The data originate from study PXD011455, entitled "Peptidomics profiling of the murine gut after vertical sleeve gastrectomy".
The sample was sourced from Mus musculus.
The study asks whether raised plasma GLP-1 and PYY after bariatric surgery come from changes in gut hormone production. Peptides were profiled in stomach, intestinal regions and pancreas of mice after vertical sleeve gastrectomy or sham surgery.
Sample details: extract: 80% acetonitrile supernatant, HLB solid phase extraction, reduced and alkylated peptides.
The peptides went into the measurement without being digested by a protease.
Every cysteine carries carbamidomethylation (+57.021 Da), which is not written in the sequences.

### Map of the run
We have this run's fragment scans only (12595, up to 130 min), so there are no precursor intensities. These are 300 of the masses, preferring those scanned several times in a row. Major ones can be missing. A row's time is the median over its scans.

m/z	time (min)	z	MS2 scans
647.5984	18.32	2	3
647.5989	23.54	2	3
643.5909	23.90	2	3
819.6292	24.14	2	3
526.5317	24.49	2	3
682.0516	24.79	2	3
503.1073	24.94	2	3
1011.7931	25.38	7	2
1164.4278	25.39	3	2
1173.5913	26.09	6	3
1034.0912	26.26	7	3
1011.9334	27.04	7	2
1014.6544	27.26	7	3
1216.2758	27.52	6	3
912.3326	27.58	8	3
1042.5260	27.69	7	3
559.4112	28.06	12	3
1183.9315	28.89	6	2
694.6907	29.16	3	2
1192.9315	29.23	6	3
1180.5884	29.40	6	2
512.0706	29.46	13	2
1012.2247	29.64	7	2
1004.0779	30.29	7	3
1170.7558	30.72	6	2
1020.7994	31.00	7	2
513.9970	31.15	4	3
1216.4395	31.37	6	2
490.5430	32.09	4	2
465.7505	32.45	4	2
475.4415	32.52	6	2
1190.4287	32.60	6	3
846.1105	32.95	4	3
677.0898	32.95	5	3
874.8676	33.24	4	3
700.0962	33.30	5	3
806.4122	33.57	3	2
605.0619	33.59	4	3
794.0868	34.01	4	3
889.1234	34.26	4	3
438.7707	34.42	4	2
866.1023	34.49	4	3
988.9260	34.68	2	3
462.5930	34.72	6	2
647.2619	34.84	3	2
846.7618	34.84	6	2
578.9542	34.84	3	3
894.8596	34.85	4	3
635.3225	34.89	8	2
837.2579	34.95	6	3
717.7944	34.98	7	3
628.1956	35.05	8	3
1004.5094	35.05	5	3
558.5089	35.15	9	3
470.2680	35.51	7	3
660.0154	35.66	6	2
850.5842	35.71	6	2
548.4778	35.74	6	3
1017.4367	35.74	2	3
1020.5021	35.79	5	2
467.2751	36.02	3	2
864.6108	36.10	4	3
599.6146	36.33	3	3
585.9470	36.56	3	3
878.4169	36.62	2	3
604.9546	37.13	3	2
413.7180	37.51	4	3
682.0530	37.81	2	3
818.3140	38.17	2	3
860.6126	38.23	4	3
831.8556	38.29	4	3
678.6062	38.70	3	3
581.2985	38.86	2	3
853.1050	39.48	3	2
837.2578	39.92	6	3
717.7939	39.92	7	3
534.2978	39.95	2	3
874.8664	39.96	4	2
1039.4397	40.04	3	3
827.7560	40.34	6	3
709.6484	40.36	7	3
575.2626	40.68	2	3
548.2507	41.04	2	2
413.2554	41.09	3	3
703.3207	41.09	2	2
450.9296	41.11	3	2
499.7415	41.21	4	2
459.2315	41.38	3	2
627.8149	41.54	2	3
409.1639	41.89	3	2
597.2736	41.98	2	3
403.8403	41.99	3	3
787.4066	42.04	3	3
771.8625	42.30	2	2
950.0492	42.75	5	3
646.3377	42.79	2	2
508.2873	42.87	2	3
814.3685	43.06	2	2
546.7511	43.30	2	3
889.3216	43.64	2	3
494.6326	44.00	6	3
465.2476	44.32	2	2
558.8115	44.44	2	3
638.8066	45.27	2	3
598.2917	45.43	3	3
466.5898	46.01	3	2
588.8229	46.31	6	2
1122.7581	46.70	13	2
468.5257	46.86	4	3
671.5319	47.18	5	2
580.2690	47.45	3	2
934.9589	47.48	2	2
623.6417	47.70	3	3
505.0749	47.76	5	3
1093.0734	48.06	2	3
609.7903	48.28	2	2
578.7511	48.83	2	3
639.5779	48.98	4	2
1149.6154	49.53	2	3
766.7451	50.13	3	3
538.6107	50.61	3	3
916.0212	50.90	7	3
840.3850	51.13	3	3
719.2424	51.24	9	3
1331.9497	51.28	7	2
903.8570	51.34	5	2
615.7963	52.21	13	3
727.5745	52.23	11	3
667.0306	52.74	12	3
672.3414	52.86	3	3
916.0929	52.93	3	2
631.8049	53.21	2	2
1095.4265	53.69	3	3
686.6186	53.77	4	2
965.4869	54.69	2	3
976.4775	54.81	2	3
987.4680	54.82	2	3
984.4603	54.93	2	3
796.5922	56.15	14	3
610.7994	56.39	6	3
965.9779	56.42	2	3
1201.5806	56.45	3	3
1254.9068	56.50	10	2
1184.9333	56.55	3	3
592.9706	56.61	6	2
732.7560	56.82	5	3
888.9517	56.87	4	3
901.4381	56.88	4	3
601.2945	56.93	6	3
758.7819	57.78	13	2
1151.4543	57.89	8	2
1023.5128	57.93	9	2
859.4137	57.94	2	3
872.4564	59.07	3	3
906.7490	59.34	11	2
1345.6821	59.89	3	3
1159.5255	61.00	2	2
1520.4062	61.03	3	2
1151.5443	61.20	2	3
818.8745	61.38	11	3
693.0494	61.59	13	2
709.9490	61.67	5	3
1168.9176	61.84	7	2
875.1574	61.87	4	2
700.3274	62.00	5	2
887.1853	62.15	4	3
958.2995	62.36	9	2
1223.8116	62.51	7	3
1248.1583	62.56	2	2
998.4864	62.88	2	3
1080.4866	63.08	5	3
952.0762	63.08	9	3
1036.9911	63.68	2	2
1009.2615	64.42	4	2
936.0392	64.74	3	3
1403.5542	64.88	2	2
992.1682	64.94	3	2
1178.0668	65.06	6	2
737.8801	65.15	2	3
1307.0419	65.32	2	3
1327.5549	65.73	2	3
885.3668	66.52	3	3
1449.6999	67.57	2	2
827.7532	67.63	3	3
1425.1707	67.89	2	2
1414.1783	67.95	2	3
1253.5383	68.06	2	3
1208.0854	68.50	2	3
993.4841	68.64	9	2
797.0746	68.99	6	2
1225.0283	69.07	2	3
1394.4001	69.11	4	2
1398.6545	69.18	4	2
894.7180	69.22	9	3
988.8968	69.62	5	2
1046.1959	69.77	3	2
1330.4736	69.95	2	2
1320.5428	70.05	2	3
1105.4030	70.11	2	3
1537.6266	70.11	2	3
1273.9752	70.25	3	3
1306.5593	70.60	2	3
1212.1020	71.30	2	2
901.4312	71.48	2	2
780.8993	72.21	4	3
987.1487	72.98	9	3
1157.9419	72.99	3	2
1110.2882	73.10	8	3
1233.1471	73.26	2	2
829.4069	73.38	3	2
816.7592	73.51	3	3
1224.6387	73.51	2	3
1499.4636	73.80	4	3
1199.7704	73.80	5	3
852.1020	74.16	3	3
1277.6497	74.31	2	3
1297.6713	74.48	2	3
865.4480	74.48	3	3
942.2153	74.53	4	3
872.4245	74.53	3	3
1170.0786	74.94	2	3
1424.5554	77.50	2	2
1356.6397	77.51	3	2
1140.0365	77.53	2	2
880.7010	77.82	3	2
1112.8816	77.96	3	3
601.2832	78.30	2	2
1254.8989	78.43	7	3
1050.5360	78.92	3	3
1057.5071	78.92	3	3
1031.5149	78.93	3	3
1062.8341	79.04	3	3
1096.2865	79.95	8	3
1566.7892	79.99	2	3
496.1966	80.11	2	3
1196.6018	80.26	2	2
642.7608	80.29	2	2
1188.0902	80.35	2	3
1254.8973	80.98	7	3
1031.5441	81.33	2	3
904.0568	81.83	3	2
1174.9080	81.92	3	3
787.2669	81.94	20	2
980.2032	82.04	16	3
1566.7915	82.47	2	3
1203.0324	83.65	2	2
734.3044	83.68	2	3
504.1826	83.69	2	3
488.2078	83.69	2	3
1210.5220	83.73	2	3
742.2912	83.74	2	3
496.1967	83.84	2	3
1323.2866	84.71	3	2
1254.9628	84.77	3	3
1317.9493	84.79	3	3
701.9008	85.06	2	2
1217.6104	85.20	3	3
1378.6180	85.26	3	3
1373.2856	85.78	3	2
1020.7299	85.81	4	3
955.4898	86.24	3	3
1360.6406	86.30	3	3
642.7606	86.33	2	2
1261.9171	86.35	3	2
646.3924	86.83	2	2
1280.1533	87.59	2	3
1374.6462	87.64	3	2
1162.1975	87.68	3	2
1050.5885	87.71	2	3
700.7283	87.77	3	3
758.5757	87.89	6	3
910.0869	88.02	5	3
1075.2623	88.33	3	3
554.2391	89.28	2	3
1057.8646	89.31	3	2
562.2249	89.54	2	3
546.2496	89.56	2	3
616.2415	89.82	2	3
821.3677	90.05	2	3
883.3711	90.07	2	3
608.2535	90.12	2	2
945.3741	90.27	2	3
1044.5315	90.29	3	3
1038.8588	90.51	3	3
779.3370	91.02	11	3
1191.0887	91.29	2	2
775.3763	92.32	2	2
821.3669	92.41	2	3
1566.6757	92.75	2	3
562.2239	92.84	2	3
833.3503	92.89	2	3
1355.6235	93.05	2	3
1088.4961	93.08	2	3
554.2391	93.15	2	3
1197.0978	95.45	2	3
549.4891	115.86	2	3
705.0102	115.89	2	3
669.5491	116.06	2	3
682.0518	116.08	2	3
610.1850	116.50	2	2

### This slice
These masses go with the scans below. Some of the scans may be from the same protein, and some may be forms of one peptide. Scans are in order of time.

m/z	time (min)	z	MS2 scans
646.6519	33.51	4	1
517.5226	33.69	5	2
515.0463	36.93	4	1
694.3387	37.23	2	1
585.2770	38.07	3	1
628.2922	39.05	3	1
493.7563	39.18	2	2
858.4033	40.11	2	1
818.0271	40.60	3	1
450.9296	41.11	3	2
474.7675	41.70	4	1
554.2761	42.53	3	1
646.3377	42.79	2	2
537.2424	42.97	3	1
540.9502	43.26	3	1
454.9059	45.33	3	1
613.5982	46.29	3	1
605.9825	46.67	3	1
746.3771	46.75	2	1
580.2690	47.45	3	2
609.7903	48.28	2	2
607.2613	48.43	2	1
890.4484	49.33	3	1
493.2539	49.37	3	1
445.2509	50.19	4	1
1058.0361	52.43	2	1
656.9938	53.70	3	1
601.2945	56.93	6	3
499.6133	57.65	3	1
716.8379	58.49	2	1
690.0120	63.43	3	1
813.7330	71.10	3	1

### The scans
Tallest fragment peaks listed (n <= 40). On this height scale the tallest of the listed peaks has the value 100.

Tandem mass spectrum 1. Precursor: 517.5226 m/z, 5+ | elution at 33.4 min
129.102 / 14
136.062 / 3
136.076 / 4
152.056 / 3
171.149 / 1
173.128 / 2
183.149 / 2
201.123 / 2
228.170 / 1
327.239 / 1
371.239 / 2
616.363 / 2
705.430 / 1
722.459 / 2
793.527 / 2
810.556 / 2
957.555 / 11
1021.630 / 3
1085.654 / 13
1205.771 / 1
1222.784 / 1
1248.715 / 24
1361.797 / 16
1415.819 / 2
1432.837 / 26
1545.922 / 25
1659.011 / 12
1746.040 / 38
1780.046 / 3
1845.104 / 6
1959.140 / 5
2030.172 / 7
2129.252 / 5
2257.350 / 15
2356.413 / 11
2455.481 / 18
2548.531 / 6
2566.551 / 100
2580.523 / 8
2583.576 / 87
First choice: KVVKVANVSLLALYKGKKERPRS
Confidence: 99%
Annotated peaks: 136.076 [immonium Y]; 173.128 [internal-SL-CO]; 201.123 [internal-SL]; 228.170 [b2]; 327.239 [b3]; 722.459 [b7-NH3]; 957.555 [y8]; 1021.630 [b10-NH3]; 1085.654 [y9]; 1205.771 [b12-NH3]; 1222.784 [b12]; 1248.715 [y10]; 1361.797 [y11]; 1415.819 [y12-NH3]; 1432.837 [y12]; 1545.922 [y13]; 1659.011 [y14]; 1746.040 [y15]; 1845.104 [y16]; 1959.140 [y17]; 2030.172 [y18]; 2129.252 [y19]; 2257.350 [y20]; 2356.413 [y21]; 2455.481 [y22]; 2583.576 [precursor]

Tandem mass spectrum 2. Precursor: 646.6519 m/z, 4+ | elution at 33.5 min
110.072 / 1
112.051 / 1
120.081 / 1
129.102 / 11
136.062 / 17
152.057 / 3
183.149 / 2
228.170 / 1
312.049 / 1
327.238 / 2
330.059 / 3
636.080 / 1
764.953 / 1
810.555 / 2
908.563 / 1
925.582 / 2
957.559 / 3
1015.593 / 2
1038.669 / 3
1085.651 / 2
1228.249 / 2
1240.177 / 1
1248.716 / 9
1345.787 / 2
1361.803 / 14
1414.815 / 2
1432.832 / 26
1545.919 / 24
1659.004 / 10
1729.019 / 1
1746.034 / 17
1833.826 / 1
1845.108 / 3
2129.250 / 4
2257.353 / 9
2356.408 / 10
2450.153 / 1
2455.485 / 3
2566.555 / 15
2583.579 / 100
The same neutral mass as scan 1, in a different charge state and at about the same time. The peaks in common include scan 1's y13, y14, y15, y16, y19, y20, y21 and y22.
First choice: KVVKVANVSLLALYKGKKERPRS
Confidence: 99%
Annotated peaks: 228.170 [b2]; 327.238 [b3]; 764.953 [y13-NH3^2]; 908.563 [b9-NH3]; 925.582 [b9]; 957.559 [y8]; 1015.593 [y18^2]; 1038.669 [b10]; 1085.651 [y9]; 1228.249 [y22^2]; 1248.716 [y10]; 1361.803 [y11]; 1414.815 [y12-H2O]; 1432.832 [y12]; 1545.919 [y13]; 1659.004 [y14]; 1729.019 [y15-NH3]; 1746.034 [y15]; 1845.108 [y16]; 2129.250 [y19]; 2257.353 [y20]; 2356.408 [y21]; 2455.485 [y22]; 2583.579 [precursor]

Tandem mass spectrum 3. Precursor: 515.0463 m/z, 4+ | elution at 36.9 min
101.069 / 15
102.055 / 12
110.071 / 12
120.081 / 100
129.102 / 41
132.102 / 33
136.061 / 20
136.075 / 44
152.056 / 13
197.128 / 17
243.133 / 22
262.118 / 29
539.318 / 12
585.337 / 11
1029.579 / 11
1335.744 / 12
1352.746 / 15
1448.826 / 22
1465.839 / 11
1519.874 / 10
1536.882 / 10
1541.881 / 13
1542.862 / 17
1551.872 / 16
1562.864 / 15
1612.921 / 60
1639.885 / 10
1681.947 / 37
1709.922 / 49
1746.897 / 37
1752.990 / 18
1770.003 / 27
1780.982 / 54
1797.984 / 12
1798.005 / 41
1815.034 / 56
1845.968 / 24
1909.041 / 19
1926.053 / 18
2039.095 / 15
First choice: FNIDKAKNLRAKAAANAQL
Confidence: 90%
Annotated peaks: 120.081 [immonium F]; 132.102 [y1]; 243.133 [y2-NH3]; 262.118 [b2]; 1541.881 [b14]; 1612.921 [b15]; 1709.922 [b16-NH3]; 1770.003 [a17]; 1780.982 [b17-NH3]; 1798.005 [b17]; 1909.041 [b18-NH3]; 1926.053 [b18]

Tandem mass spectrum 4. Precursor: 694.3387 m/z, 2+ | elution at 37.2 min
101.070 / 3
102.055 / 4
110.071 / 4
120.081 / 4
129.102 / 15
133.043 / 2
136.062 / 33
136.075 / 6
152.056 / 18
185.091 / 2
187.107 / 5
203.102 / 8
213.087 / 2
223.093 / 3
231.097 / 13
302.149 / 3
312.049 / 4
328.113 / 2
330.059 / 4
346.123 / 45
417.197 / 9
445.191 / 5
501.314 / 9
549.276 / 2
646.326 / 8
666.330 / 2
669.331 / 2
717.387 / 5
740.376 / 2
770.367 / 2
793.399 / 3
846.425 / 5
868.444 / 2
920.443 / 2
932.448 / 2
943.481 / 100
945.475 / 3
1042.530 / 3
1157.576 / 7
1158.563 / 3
First choice: TEDVPETDARVVG
Confidence: 99%
Annotated peaks: 102.055 [immonium E]; 203.102 [a2]; 213.087 [b2-H2O]; 231.097 [b2]; 328.113 [b3-H2O]; 346.123 [b3]; 417.197 [a4]; 445.191 [b4]; 501.314 [y5]; 717.387 [y7]; 846.425 [y8]; 943.481 [y9]; 1157.576 [y11]

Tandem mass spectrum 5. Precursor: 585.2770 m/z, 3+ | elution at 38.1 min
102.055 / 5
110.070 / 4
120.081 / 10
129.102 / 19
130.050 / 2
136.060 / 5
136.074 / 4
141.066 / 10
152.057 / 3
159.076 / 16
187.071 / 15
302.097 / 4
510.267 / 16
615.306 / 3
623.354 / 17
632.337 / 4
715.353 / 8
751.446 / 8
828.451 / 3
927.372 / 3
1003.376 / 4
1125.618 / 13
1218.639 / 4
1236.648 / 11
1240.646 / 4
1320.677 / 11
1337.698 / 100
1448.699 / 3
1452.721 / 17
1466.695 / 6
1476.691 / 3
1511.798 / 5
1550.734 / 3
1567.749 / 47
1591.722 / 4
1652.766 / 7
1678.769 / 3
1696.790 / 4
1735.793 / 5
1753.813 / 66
First choice: GEDDPDRSMKLSFRT
Confidence: 99%
Annotated peaks: 102.055 [y1-H2O]; 120.081 [immonium F]; 159.076 [a2]; 187.071 [b2]; 302.097 [b3]; 510.267 [y4]; 623.354 [y5]; 715.353 [internal-PDRSMK]; 751.446 [y6]; 1003.376 [b9]; 1125.618 [y9]; 1240.646 [y10]; 1320.677 [y11-NH3]; 1337.698 [y11]; 1452.721 [y12]; 1550.734 [y13-NH3]; 1567.749 [y13]; 1678.769 [y14-H2O]; 1696.790 [y14]; 1753.813 [precursor]

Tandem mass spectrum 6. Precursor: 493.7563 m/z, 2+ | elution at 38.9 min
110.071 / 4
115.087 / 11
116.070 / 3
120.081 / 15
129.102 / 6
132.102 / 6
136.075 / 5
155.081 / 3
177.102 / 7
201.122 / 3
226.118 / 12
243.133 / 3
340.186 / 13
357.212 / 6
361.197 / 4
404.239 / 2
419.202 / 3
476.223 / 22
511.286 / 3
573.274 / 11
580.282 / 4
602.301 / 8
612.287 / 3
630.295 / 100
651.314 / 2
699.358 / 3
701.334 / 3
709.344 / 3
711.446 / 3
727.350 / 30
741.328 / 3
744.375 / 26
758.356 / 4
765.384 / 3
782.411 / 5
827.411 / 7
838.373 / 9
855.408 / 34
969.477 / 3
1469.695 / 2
First choice: GFRDPGPQL
Confidence: 99%
Annotated peaks: 120.081 [immonium F]; 132.102 [y1]; 155.081 [internal-PG]; 177.102 [a2]; 226.118 [internal-PQ]; 243.133 [y2-NH3]; 340.186 [y3-NH3]; 357.212 [y3]; 361.197 [b3]; 419.202 [b8-H2O^2]; 476.223 [b4]; 511.286 [y5]; 573.274 [b5]; 602.301 [a6]; 612.287 [b6-H2O]; 630.295 [b6]; 699.358 [a7]; 709.344 [b7-H2O]; 727.350 [b7]; 765.384 [y7-NH3]; 782.411 [y7]; 827.411 [a8]; 838.373 [b8-NH3]; 855.408 [b8]

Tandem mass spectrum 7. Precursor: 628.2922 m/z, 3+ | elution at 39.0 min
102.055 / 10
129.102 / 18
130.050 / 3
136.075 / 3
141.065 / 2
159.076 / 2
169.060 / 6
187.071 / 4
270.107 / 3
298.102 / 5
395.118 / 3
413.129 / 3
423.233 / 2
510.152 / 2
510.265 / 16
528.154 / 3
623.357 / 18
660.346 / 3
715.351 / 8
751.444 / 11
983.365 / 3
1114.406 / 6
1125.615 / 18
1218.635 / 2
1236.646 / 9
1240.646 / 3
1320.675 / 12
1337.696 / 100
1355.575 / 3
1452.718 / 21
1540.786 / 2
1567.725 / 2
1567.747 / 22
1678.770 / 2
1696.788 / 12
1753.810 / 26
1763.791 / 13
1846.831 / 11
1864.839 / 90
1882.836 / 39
Relative to scan 5, the neutral mass is about 129.05 Da heavier. The peaks in common include that scan's y4, y6, y9, y10, y11, y12, y13 and y14.
First choice: EGEDDPDRSMKLSFRT
Confidence: 99%
Annotated peaks: 102.055 [a1]; 159.076 [a2]; 169.060 [b2-H2O]; 187.071 [b2]; 298.102 [b3-H2O]; 413.129 [b4-H2O]; 423.233 [y3]; 510.265 [y4]; 528.154 [b5-H2O]; 660.346 [y11-H2O^2]; 715.351 [internal-PDRSMK]; 751.444 [y6]; 983.365 [b9-H2O]; 1114.406 [b10-H2O]; 1125.615 [y9]; 1240.646 [y10]; 1320.675 [y11-NH3]; 1337.696 [y11]; 1355.575 [b12-H2O]; 1452.718 [y12]; 1567.747 [y13]; 1678.770 [y14-H2O]; 1696.788 [y14]; 1753.810 [y15]; 1763.791 [b15]

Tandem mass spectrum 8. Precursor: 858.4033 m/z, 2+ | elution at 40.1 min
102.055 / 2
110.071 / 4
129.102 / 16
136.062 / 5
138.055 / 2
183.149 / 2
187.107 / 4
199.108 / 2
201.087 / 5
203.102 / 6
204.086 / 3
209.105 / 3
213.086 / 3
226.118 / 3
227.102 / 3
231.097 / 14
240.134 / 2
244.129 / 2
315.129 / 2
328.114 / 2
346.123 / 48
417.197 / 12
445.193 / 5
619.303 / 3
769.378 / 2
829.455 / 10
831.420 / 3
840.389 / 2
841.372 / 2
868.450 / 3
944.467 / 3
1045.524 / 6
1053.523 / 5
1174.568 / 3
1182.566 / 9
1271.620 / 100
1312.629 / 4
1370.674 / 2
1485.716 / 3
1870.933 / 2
Against scan 4, the neutral mass is about 328.13 Da heavier. Recurring here: that scan's b2, b3 and b4. Moved by the same mass: that scan's y5 to 829.455 (y9 here), y7 to 1045.524 (y11 here), y8 to 1174.568 (y12 here), y9 to 1271.620 (y13 here), y11 to 1485.716 (y15 here).
First choice: TEDVPETDARVVGGAEA
Confidence: 90%
Annotated peaks: 102.055 [immonium E]; 199.108 [internal-PE-CO]; 201.087 [y2-H2O]; 203.102 [a2]; 213.086 [b2-H2O]; 227.102 [internal-PE]; 231.097 [b2]; 315.129 [internal-GGAE]; 328.114 [b3-H2O]; 346.123 [b3]; 417.197 [a4]; 445.193 [b4]; 829.455 [y9]; 944.467 [y10]; 1045.524 [y11]; 1174.568 [y12]; 1271.620 [y13]; 1312.629 [b12]; 1370.674 [y14]; 1485.716 [y15]

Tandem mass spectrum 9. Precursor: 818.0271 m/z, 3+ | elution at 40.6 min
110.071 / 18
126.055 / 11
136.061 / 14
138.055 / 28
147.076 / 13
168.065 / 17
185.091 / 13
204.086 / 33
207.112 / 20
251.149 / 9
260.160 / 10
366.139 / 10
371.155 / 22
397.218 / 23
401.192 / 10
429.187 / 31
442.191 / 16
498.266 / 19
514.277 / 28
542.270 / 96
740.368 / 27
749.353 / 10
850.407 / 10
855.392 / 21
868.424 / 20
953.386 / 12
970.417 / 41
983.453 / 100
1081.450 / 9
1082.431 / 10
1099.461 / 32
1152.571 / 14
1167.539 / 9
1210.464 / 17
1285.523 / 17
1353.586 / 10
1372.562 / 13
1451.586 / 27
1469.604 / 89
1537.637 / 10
First choice: SFGHLPTQDPSGEEDDNQTHLQ
Confidence: 99%
Annotated peaks: 110.071 [immonium H]; 147.076 [y1]; 185.091 [internal-PS]; 207.112 [a2]; 251.149 [internal-HL]; 260.160 [y2]; 371.155 [internal-PSGE]; 397.218 [y3]; 401.192 [a4]; 429.187 [b4]; 442.191 [internal-PTQD]; 498.266 [y4]; 514.277 [a5]; 542.270 [b5]; 740.368 [b7]; 855.392 [y7]; 868.424 [b8]; 953.386 [y8-NH3]; 970.417 [y8]; 983.453 [b9]; 1081.450 [y9-H2O]; 1082.431 [y9-NH3]; 1099.461 [y9]; 1167.539 [b11]; 1285.523 [y11]; 1372.562 [y12]; 1451.586 [y13-H2O]; 1469.604 [y13]

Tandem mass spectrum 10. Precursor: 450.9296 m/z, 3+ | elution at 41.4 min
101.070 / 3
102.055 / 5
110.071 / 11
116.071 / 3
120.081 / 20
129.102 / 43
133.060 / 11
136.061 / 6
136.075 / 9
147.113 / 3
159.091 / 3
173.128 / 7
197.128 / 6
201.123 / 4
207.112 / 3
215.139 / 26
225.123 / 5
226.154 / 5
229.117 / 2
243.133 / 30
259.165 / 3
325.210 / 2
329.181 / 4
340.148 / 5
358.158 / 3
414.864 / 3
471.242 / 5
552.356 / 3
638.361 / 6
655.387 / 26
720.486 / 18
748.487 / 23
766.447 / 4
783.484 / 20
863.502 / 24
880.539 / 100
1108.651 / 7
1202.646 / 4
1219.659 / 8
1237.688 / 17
First choice: IELDPKGRIPVN
Confidence: 95%
Annotated peaks: 102.055 [immonium E]; 133.060 [y1]; 197.128 [internal-PV]; 201.123 [internal-LD-CO]; 215.139 [a2]; 225.123 [b2-H2O]; 226.154 [internal-PK]; 229.117 [internal-LD]; 243.133 [b2]; 329.181 [y3]; 340.148 [internal-ELD-H2O]; 358.158 [internal-ELD]; 471.242 [b4]; 552.356 [internal-PKGRI]; 638.361 [y6-NH3]; 655.387 [y6]; 783.484 [y7]; 863.502 [y8-NH3]; 880.539 [y8]; 1108.651 [y10]; 1237.688 [y11]

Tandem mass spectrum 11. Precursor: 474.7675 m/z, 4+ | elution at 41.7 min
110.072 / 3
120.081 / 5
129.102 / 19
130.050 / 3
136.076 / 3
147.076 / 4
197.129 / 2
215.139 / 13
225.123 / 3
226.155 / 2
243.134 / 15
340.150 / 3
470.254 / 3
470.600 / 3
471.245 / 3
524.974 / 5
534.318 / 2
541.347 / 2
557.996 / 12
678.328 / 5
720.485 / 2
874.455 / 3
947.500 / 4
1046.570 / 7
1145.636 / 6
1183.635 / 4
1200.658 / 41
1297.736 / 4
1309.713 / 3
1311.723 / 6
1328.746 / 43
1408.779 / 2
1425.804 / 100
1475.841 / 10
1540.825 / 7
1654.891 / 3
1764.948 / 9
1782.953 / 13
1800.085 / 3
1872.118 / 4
Against scan 10, this peptide measures about 545.27 Da heavier. The peaks in common include that scan's b2 and b4. Moved by the same mass: scan 10's y1 to 678.328 (y5 here), y3 to 874.455 (y7 here), y6 to 1200.658 (y10 here), y7 to 1328.746 (y11 here), y8 to 1425.804 (y12 here).
First choice: IELDPKGRIPVNNRFQ
Confidence: 99%
Annotated peaks: 120.081 [immonium F]; 130.050 [y1-NH3]; 147.076 [y1]; 197.129 [internal-PV]; 215.139 [a2]; 225.123 [b2-H2O]; 226.155 [internal-PK]; 243.134 [b2]; 471.245 [b4]; 678.328 [y5]; 874.455 [y7]; 1183.635 [y10-NH3]; 1200.658 [y10]; 1311.723 [y11-NH3]; 1328.746 [y11]; 1408.779 [y12-NH3]; 1425.804 [y12]; 1540.825 [y13]; 1764.948 [y15-H2O]; 1782.953 [y15]

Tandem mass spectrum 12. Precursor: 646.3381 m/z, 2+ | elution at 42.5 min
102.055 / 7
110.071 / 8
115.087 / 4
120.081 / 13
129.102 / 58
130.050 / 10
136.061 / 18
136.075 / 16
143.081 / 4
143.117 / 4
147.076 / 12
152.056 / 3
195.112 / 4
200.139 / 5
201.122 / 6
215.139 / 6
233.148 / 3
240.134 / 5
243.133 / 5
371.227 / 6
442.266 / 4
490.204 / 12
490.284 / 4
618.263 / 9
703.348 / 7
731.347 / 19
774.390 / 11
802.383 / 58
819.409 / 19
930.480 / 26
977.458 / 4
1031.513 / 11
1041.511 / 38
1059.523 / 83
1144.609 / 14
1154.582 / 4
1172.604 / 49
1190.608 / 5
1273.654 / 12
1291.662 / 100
First choice: SRMDQLAKELT
Confidence: 99%
Annotated peaks: 102.055 [y1-H2O]; 200.139 [internal-AK]; 215.139 [y2-H2O]; 233.148 [y2]; 243.133 [internal-EL]; 371.227 [internal-KEL]; 442.266 [internal-LAKE]; 490.204 [b4]; 490.284 [y4]; 618.263 [b5]; 703.348 [a6]; 731.347 [b6]; 774.390 [a7]; 802.383 [b7]; 930.480 [b8]; 1041.511 [b9-H2O]; 1059.523 [b9]; 1144.609 [a10]; 1154.582 [b10-H2O]; 1172.604 [b10]; 1291.662 [precursor]

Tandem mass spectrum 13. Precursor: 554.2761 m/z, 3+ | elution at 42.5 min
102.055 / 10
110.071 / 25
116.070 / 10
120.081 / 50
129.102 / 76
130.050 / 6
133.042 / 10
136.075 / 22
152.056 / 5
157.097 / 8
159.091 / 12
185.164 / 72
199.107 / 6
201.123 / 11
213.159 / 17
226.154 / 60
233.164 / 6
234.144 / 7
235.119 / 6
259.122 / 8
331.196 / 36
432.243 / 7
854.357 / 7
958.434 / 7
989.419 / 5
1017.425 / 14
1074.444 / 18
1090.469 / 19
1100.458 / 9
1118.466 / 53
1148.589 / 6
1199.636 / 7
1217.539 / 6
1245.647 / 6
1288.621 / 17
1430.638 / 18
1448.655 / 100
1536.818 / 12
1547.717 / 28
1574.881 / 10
First choice: LVCGERGFFYTPKS
Confidence: 90%
Annotated peaks: 102.055 [immonium E]; 120.081 [immonium F]; 133.042 [immonium C(cam)]; 136.075 [immonium Y]; 157.097 [y3-H2O^2]; 185.164 [a2]; 199.107 [internal-TP]; 213.159 [b2]; 226.154 [internal-PK]; 234.144 [y2]; 331.196 [y3]; 432.243 [y4]; 1288.621 [y11]; 1430.638 [y12-H2O]; 1448.655 [y12]; 1547.717 [y13]

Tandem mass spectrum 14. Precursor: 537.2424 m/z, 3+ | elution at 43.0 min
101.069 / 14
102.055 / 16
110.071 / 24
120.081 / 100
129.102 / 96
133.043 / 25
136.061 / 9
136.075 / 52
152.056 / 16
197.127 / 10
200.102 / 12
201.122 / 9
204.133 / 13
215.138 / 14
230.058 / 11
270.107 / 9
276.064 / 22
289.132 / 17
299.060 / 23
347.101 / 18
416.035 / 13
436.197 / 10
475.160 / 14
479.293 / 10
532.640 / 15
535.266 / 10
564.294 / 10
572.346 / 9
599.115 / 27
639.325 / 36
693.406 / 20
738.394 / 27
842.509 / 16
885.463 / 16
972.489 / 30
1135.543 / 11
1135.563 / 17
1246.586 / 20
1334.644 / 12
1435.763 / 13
First choice: CDAQYSFVCKFKG
Confidence: 99%
Annotated peaks: 101.069 [immonium Q]; 120.081 [immonium F]; 133.043 [a1]; 136.075 [immonium Y]; 200.102 [internal-AQ]; 204.133 [y2]; 276.064 [b2]; 289.132 [internal-CK]; 347.101 [b3]; 436.197 [internal-CKF]; 475.160 [b4]; 479.293 [y4]; 535.266 [internal-FVCK]; 564.294 [internal-CKFK]; 639.325 [y5]; 738.394 [y6]; 885.463 [y7]; 972.489 [y8]; 1135.563 [y9]; 1246.586 [y10-NH3]; 1334.644 [y11]

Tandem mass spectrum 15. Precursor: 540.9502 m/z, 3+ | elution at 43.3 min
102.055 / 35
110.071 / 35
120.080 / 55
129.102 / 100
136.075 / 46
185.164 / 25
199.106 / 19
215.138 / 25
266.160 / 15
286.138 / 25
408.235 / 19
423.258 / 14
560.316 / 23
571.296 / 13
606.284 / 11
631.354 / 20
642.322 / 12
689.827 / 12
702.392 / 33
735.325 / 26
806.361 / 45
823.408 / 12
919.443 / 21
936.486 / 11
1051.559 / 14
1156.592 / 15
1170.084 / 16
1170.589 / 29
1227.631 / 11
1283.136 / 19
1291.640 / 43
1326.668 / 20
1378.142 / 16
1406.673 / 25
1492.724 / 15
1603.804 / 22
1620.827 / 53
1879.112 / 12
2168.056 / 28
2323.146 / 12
First choice: KSNFEEALAAHKYL
Confidence: 99%
Annotated peaks: 102.055 [immonium E]; 110.071 [immonium H]; 120.080 [immonium F]; 136.075 [immonium Y]; 199.106 [b2-NH3]; 266.160 [internal-HK]; 408.235 [y7^2]; 423.258 [y3]; 560.316 [y4]; 606.284 [b5]; 631.354 [y5]; 702.392 [y6]; 735.325 [b6]; 806.361 [b7]; 919.443 [b8]; 1326.668 [b12]; 1492.724 [y13]; 1620.827 [precursor]

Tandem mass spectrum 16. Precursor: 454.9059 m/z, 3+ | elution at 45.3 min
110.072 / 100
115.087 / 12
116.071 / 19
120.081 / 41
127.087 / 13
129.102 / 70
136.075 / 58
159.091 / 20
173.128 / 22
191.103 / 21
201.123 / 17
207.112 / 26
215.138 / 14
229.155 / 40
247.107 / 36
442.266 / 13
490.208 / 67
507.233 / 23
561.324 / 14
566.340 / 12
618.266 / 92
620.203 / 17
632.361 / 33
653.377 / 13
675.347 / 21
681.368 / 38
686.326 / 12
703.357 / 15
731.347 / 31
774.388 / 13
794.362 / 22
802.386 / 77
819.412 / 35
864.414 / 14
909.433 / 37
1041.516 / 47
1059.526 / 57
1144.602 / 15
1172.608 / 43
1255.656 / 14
Compared with scan 12, the neutral mass is about 71.03 Da heavier. Shared peaks include scan 12's b4, b5, b6, b7, b9 and b10. Shifted by that mass: scan 12's y4 to 561.324 (y5 here).
First choice: SRMDQLAKELTA
Confidence: 99%
Annotated peaks: 191.103 [y2]; 442.266 [internal-LAKE]; 490.208 [b4]; 561.324 [y5]; 618.266 [b5]; 632.361 [y6]; 703.357 [a6]; 731.347 [b6]; 774.388 [a7]; 802.386 [b7]; 1041.516 [b9-H2O]; 1059.526 [b9]; 1172.608 [b10]; 1255.656 [b11-H2O]

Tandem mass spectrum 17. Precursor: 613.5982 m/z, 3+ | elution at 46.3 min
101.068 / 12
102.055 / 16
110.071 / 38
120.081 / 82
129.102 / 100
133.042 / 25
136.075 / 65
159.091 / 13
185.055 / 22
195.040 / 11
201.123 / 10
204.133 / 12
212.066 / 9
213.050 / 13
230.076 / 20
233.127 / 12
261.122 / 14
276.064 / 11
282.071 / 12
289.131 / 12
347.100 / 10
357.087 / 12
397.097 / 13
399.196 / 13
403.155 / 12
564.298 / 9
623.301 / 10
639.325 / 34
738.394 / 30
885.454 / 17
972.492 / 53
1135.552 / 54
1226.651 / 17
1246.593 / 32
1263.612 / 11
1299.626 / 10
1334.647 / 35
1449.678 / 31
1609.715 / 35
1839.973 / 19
Relative to scan 14, the neutral mass is about 229.07 Da heavier. The peaks in common include scan 14's y2, y5, y6, y7, y8, y9 and y11.
First choice: DNCDAQYSFVCKFKG
Confidence: 99%
Annotated peaks: 120.081 [immonium F]; 133.042 [immonium C(cam)]; 136.075 [immonium Y]; 204.133 [y2]; 212.066 [b2-H2O]; 213.050 [b2-NH3]; 230.076 [b2]; 276.064 [internal-CD]; 289.131 [internal-CK]; 347.100 [internal-CDA]; 623.301 [y10-H2O^2]; 639.325 [y5]; 738.394 [y6]; 885.454 [y7]; 972.492 [y8]; 1135.552 [y9]; 1246.593 [y10-NH3]; 1263.612 [y10]; 1334.647 [y11]; 1449.678 [y12]; 1609.715 [y13]

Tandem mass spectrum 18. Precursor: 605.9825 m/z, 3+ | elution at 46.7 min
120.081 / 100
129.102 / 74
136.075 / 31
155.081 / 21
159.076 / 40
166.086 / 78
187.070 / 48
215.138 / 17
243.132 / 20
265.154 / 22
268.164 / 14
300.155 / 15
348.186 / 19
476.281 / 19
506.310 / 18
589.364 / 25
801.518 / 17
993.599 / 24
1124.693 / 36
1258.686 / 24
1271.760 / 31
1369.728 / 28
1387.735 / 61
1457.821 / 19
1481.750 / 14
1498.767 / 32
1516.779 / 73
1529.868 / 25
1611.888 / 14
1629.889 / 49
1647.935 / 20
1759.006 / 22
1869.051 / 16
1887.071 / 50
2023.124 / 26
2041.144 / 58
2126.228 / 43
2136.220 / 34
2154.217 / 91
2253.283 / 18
First choice: DALEEEDNVLVLKKSN
Confidence: 99%
Annotated peaks: 159.076 [a2]; 166.086 [y3-NH3^2]; 187.070 [b2]; 300.155 [b3]; 348.186 [y3]; 476.281 [y4]; 589.364 [y5]; 801.518 [y7]; 1258.686 [y11]; 1369.728 [y12-H2O]; 1387.735 [y12]; 1498.767 [y13-H2O]; 1516.779 [y13]

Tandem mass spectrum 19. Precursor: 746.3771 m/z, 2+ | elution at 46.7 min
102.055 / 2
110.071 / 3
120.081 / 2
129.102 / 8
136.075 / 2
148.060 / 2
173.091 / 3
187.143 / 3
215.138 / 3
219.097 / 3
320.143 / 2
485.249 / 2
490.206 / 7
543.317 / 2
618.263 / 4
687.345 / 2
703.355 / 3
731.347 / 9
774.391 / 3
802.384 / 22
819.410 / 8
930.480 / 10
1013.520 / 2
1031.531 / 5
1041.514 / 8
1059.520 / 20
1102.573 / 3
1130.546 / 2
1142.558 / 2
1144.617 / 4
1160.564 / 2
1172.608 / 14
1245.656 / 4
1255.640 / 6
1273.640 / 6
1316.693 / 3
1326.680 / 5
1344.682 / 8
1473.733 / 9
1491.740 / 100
Against scan 16, the neutral mass is about 129.04 Da heavier. Recurring here: that scan's b4, b5, b6, b7, b9 and b10. Shifted by that mass: scan 16's y2 to 320.143 (y3 here).
First choice: SRMDQLAKELTAE
Confidence: 99%
Annotated peaks: 102.055 [immonium E]; 148.060 [y1]; 173.091 [internal-TA]; 187.143 [internal-LT-CO]; 215.138 [internal-LT]; 219.097 [y2]; 320.143 [y3]; 490.206 [b4]; 618.263 [b5]; 703.355 [a6]; 731.347 [b6]; 774.391 [a7]; 802.384 [b7]; 930.480 [b8]; 1031.531 [a9]; 1041.514 [b9-H2O]; 1059.520 [b9]; 1144.617 [a10]; 1172.608 [b10]; 1245.656 [a11]; 1255.640 [b11-H2O]; 1273.640 [b11]; 1316.693 [a12]; 1326.680 [b12-H2O]; 1344.682 [b12]; 1491.740 [precursor]

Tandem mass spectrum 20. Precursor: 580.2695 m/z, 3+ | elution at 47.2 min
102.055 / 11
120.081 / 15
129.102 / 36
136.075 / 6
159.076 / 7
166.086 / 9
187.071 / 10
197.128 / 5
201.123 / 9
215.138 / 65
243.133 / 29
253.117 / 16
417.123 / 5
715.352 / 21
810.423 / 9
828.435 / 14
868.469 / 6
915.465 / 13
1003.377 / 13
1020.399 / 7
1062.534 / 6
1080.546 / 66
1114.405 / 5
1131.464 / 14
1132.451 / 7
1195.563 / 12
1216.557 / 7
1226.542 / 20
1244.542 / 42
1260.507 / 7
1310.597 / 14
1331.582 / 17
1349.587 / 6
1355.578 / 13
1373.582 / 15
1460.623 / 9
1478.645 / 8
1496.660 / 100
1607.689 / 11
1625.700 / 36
First choice: LEGEDDPDRSMKLSF
Confidence: 99%
Annotated peaks: 102.055 [immonium E]; 120.081 [immonium F]; 159.076 [internal-EG-CO]; 166.086 [y1]; 187.071 [internal-EG]; 201.123 [internal-LS]; 215.138 [a2]; 243.133 [b2]; 253.117 [y2]; 417.123 [internal-GEDD]; 715.352 [internal-PDRSMK]; 868.469 [y7]; 1062.534 [y9-H2O]; 1080.546 [y9]; 1195.563 [y10]; 1310.597 [y11]; 1355.578 [b12-H2O]; 1373.582 [b12]; 1478.645 [y13-H2O]; 1496.660 [y13]; 1607.689 [y14-H2O]; 1625.700 [y14]

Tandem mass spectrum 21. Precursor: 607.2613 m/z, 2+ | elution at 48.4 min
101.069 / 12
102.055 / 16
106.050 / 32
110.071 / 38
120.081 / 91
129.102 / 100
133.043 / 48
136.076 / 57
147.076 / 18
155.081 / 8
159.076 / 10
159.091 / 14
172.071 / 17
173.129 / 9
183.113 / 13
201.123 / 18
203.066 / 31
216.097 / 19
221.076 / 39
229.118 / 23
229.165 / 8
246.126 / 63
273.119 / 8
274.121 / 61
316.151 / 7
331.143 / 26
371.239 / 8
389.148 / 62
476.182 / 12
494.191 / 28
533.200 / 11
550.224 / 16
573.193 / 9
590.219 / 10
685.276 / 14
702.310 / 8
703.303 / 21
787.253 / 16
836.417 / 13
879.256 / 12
First choice: unassigned

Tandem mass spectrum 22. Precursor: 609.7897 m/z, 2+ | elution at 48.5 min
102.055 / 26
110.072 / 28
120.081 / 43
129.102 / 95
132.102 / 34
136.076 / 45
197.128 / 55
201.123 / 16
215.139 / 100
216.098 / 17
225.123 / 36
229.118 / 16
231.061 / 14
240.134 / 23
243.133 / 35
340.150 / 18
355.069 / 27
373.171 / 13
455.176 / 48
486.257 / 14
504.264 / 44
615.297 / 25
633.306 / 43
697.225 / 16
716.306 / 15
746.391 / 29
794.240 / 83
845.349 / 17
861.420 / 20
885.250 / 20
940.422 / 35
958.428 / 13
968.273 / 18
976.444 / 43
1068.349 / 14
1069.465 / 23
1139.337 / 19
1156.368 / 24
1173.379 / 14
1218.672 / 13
First choice: ELDDLEKDEL
Confidence: 99%
Annotated peaks: 102.055 [a1]; 132.102 [y1]; 201.123 [internal-LD-CO]; 215.139 [a2]; 225.123 [b2-H2O]; 229.118 [internal-LD]; 231.061 [internal-DD]; 243.133 [b2]; 340.150 [b3-H2O]; 373.171 [internal-EKD]; 455.176 [b4-H2O]; 486.257 [y4-H2O]; 504.264 [y4]; 615.297 [y5-H2O]; 633.306 [y5]; 746.391 [y6]; 861.420 [y7]; 940.422 [b8-H2O]; 958.428 [b8]; 976.444 [y8]; 1069.465 [b9-H2O]

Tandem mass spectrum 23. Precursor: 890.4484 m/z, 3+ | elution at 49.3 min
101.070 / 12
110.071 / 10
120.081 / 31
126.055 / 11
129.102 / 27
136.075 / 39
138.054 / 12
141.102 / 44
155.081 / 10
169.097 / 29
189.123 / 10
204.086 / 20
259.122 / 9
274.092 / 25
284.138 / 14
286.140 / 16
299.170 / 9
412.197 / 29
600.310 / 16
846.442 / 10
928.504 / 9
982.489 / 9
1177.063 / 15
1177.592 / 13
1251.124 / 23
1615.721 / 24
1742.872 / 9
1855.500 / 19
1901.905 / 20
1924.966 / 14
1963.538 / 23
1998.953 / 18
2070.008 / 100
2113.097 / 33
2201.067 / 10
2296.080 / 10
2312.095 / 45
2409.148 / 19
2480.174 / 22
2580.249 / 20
First choice: APPLQSRVVGGFNCEKNSQPWQVA
Confidence: 30%
Alternatives: APPVQSRIVGGFNCEKNSQPWQVA - 30%
Annotated peaks (first sequence): 101.070 [immonium Q]; 120.081 [immonium F]; 141.102 [a2]; 169.097 [b2]; 189.123 [y2]; 299.170 [y3-H2O]; 412.197 [internal-QPW]; 600.310 [y5]; 1177.063 [b21^2]; 1251.124 [y22^2]; 1901.905 [y17-H2O]; 2070.008 [b19]; 2580.249 [b23]

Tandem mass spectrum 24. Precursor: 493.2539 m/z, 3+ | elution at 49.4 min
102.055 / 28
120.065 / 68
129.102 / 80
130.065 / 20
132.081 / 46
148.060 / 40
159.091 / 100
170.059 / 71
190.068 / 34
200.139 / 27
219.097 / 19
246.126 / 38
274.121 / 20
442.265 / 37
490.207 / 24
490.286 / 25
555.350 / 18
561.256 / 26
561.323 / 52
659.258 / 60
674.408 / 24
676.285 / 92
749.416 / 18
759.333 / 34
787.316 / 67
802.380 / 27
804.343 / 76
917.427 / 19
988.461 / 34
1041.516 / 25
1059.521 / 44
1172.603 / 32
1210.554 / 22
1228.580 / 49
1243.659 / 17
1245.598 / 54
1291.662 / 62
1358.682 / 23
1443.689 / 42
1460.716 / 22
Relative to scan 12, this peptide measures about 186.08 Da heavier. Shared peaks include that scan's y4. Moved by the same mass: scan 12's b4 to 676.285 (b5 here), b5 to 804.343 (b6 here), b6 to 917.427 (b7 here), b7 to 988.461 (b8 here), b9 to 1245.598 (b10 here).
First choice: WSRMDQLAKELT
Confidence: 99%
Annotated peaks: 102.055 [y1-H2O]; 120.065 [y1]; 159.091 [immonium W]; 200.139 [internal-AK]; 246.126 [a2]; 274.121 [b2]; 442.265 [internal-LAKE]; 490.207 [internal-SRMD]; 490.286 [y4]; 561.256 [b4]; 561.323 [y5]; 659.258 [b5-NH3]; 674.408 [y6]; 676.285 [b5]; 787.316 [b6-NH3]; 804.343 [b6]; 917.427 [b7]; 988.461 [b8]; 1228.580 [b10-NH3]; 1245.598 [b10]; 1291.662 [y11]; 1358.682 [b11]

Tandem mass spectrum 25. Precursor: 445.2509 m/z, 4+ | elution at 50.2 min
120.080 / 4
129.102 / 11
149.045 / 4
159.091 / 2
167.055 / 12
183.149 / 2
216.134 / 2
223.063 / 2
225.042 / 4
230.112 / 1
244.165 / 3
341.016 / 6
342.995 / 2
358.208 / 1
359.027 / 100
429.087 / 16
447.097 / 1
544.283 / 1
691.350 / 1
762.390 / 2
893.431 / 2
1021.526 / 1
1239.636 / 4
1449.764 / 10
First choice: LSKPIFAKMAFWNPK
Confidence: 99%
Annotated peaks: 120.080 [immonium F]; 129.102 [y1-H2O]; 159.091 [immonium W]; 244.165 [y2]; 358.208 [y3]; 544.283 [y4]; 691.350 [y5]; 762.390 [y6]; 893.431 [y7]; 1021.526 [y8]; 1239.636 [y10]; 1449.764 [y12]

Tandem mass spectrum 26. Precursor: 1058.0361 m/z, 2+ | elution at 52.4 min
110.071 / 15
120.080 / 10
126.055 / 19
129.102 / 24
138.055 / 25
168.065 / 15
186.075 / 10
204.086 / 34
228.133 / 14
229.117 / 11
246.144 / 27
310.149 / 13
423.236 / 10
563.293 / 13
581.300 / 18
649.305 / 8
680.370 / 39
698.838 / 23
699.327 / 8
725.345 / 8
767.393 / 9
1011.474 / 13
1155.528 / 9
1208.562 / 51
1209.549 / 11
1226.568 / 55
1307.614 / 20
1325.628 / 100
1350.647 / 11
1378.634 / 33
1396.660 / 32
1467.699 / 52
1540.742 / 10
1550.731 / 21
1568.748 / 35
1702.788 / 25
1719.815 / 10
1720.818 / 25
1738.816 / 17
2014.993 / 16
First choice: TAHLSAVSEDGSAVAATSTINL
Confidence: 99%
Annotated peaks: 110.071 [immonium H]; 228.133 [y2-H2O]; 229.117 [y2-NH3]; 246.144 [y2]; 310.149 [b3]; 423.236 [b4]; 563.293 [b6-H2O]; 581.300 [b6]; 680.370 [b7]; 698.838 [b15^2]; 725.345 [b16-H2O^2]; 767.393 [b8]; 1011.474 [b10]; 1155.528 [b12]; 1208.562 [b13-H2O]; 1226.568 [b13]; 1307.614 [b14-H2O]; 1325.628 [b14]; 1378.634 [b15-H2O]; 1396.660 [b15]; 1467.699 [b16]; 1550.731 [b17-H2O]; 1568.748 [b17]; 1738.816 [b19-H2O]

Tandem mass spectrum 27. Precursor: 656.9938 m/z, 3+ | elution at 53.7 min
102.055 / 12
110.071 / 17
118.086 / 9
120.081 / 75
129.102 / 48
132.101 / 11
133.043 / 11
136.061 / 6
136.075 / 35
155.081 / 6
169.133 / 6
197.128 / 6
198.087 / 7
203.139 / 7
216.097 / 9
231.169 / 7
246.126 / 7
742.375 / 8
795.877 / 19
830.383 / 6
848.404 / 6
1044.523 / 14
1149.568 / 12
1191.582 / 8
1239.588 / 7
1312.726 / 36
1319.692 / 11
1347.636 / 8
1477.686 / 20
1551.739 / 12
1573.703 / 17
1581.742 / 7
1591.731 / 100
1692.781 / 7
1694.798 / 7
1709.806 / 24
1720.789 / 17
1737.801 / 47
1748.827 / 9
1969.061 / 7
First choice: HKFYNTGPVFSCLNTAL
Confidence: 90%
Annotated peaks: 110.071 [immonium H]; 120.081 [immonium F]; 132.101 [y1]; 133.043 [immonium C(cam)]; 136.075 [immonium Y]; 203.139 [y2]; 848.404 [b7]; 1044.523 [b9]; 1191.582 [b10]; 1551.739 [b13]; 1748.827 [b15-H2O]

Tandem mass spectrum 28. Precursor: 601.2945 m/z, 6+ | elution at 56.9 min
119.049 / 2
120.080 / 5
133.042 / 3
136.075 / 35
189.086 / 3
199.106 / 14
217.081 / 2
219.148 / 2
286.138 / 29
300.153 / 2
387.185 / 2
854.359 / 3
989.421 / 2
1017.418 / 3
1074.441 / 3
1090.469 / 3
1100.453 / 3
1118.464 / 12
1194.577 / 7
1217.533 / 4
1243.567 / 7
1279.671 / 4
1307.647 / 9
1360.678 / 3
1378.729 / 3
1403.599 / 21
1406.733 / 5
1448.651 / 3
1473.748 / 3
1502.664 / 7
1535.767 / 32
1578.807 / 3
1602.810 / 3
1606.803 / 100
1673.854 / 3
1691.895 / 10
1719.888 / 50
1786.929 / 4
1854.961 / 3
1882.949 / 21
First choice: no confident match

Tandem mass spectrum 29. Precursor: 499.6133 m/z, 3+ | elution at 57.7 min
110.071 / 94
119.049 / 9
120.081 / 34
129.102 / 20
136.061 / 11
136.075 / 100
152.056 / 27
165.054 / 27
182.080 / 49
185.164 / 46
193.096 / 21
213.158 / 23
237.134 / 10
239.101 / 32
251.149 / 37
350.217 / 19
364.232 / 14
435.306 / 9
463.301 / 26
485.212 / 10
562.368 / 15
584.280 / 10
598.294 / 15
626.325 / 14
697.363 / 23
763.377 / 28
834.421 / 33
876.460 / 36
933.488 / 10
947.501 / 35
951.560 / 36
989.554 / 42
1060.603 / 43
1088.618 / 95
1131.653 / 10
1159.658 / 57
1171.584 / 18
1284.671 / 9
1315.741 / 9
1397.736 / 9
First choice: VLLHVLFEHAVGY
Confidence: 99%
Annotated peaks: 110.071 [immonium H]; 120.081 [immonium F]; 136.075 [immonium Y]; 182.080 [y1]; 185.164 [a2]; 213.158 [b2]; 237.134 [internal-HV]; 239.101 [y2]; 251.149 [internal-LH]; 350.217 [internal-LHV]; 364.232 [internal-LLH]; 435.306 [a4]; 463.301 [b4]; 485.212 [internal-FEHA]; 562.368 [b5]; 951.560 [b8]; 1088.618 [b9]; 1159.658 [b10]; 1171.584 [y10]; 1284.671 [y11]; 1315.741 [b12]

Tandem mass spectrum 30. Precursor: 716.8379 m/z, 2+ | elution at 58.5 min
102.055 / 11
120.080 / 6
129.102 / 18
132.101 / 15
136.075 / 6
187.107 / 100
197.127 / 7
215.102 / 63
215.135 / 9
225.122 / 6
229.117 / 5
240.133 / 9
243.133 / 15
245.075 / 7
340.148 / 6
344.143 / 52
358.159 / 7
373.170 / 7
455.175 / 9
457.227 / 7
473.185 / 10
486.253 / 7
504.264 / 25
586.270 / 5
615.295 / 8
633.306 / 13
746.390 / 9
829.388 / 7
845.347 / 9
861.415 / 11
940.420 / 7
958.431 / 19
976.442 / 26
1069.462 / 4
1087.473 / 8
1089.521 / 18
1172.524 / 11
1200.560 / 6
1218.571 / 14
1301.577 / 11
Against scan 22, this peptide measures about 214.10 Da heavier. The peaks in common include scan 22's y1, y4, y5, y6, y7 and y8. Shifted by that mass: that scan's b2 to 457.227 (b4 here), b8 to 1172.524 (b10 here).
First choice: DVELDDLEKDEL
Confidence: 99%
Annotated peaks: 102.055 [immonium E]; 132.101 [y1]; 187.107 [a2]; 215.102 [b2]; 229.117 [internal-VE]; 243.133 [y2-H2O]; 245.075 [internal-DE]; 344.143 [b3]; 358.159 [y3-H2O]; 373.170 [internal-EKD]; 457.227 [b4]; 473.185 [internal-ELDD]; 486.253 [y4-H2O]; 504.264 [y4]; 615.295 [y5-H2O]; 633.306 [y5]; 746.390 [y6]; 861.415 [y7]; 958.431 [y8-H2O]; 976.442 [y8]; 1089.521 [y9]; 1172.524 [b10]; 1200.560 [y10-H2O]; 1218.571 [y10]; 1301.577 [b11]

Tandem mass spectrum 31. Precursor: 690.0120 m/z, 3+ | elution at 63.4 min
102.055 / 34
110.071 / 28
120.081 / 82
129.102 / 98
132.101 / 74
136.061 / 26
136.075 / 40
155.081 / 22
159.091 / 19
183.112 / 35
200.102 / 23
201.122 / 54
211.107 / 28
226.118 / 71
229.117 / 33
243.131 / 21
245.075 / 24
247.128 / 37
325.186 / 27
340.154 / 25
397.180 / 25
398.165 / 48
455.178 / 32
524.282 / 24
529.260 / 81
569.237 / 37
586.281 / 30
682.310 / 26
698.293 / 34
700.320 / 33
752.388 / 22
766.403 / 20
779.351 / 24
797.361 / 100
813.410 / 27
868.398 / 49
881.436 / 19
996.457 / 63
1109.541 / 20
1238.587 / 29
First choice: none found

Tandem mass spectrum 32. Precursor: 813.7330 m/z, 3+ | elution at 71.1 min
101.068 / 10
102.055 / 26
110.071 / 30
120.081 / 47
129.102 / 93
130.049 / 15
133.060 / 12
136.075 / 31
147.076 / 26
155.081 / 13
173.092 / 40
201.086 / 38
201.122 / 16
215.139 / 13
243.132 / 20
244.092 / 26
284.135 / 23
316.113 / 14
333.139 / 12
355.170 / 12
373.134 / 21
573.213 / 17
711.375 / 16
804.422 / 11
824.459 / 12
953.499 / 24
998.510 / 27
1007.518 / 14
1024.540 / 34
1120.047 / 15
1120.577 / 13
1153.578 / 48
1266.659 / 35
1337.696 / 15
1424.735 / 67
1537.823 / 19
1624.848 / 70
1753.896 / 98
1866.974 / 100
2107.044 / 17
First choice: AEDQELESLSAIEAELEKVAHQ
Confidence: 99%
Annotated peaks: 102.055 [immonium E]; 110.071 [immonium H]; 130.049 [y1-NH3]; 147.076 [y1]; 173.092 [a2]; 201.086 [b2]; 201.122 [internal-SL]; 215.139 [internal-EL-CO]; 243.132 [internal-EL]; 244.092 [internal-DQ]; 284.135 [y2]; 316.113 [b3]; 355.170 [y3]; 373.134 [internal-EDQ]; 573.213 [b5]; 711.375 [y6]; 804.422 [y15-NH3^2]; 824.459 [y7]; 953.499 [y8]; 998.510 [y18^2]; 1007.518 [y9-NH3]; 1024.540 [y9]; 1120.047 [y20^2]; 1153.578 [y10]; 1266.659 [y11]; 1337.696 [y12]; 1424.735 [y13]; 1537.823 [y14]; 1624.848 [y15]; 1753.896 [y16]; 1866.974 [y17]; 2107.044 [y19-NH3]

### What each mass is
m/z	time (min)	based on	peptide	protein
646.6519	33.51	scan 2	KVVKVANVSLLALYKGKKERPRS	Rps23
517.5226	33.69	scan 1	KVVKVANVSLLALYKGKKERPRS	Rps23
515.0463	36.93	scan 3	FNIDKAKNLRAKAAANAQL	Ucn3
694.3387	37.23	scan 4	TEDVPETDARVVG	Cela1
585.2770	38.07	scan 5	GEDDPDRSMKLSFRT	Chga
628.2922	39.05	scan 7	EGEDDPDRSMKLSFRT	Chga
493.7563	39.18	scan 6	GFRDPGPQL	Chga
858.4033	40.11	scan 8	TEDVPETDARVVGGAEA	Cela1
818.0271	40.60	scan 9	SFGHLPTQDPSGEEDDNQTHLQ	Ucn3
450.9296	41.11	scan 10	IELDPKGRIPVN	Dld
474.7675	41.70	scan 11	IELDPKGRIPVNNRFQ	Dld
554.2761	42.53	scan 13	LVCGERGFFYTPKS	Ins1
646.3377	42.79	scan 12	SRMDQLAKELT	Chga
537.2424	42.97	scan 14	CDAQYSFVCKFKG	Reg1
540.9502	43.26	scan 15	KSNFEEALAAHKYL	P4hb
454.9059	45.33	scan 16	SRMDQLAKELTA	Chga
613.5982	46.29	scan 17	DNCDAQYSFVCKFKG	Reg1
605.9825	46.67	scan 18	DALEEEDNVLVLKKSN	P4hb
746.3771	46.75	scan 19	SRMDQLAKELTAE	Chga
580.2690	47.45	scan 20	LEGEDDPDRSMKLSF	Chga
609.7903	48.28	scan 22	ELDDLEKDEL	Pdia6
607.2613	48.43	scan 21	no label	-
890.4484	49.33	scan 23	APPLQSRVVGGFNCEKNSQPWQVA (only a guess)	-
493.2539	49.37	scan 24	WSRMDQLAKELT	Chga
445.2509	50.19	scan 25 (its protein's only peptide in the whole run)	LSKPIFAKMAFWNPK	Gstm2 (rests on one peptide)
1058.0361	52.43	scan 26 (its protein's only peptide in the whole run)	TAHLSAVSEDGSAVAATSTINL	Ggt1 (rests on one peptide)
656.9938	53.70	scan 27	HKFYNTGPVFSCLNTAL	Ucn3
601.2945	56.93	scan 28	no label	-
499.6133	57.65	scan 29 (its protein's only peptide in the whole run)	VLLHVLFEHAVGY	Nop56 (rests on one peptide)
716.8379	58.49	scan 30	DVELDDLEKDEL	Pdia6
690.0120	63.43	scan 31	no label	-
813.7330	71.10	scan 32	AEDQELESLSAIEAELEKVAHQ	Chga

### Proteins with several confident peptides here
- Scans 3, 9 and 27: 3 peptides of Urocortin-3 (Ucn3, Q924A4). These scans cover residues 24-40, 58-79 and 138-156 of its 164 residues.
- Scans 4 and 8: 2 peptides of Chymotrypsin-like elastase family member 1 (Cela1, Q91X79). These scans cover residues 17-33 of its 266 residues.
- Scans 5, 6, 7, 12, 16, 19, 20, 24 and 32: 9 peptides of Chromogranin-A (Chga, P26339). These scans cover residues 358-371, 374-390, 394-402 and 435-456 of its 463 residues.
- Scans 10 and 11: 2 peptides of Dihydrolipoyl dehydrogenase, mitochondrial (Dld, O08749). These scans cover residues 329-344 of its 509 residues.
- Scans 14 and 17: 2 peptides of Lithostathine-1 (Reg1, P43137). These scans cover residues 151-165 of its 165 residues.
- Scans 15 and 18: 2 peptides of Protein disulfide-isomerase (P4hb, P09103). These scans cover residues 20-46 of its 509 residues.
- Scans 22 and 30: 2 peptides of Protein disulfide-isomerase A6 (Pdia6, Q922R8). These scans cover residues 429-440 of its 440 residues.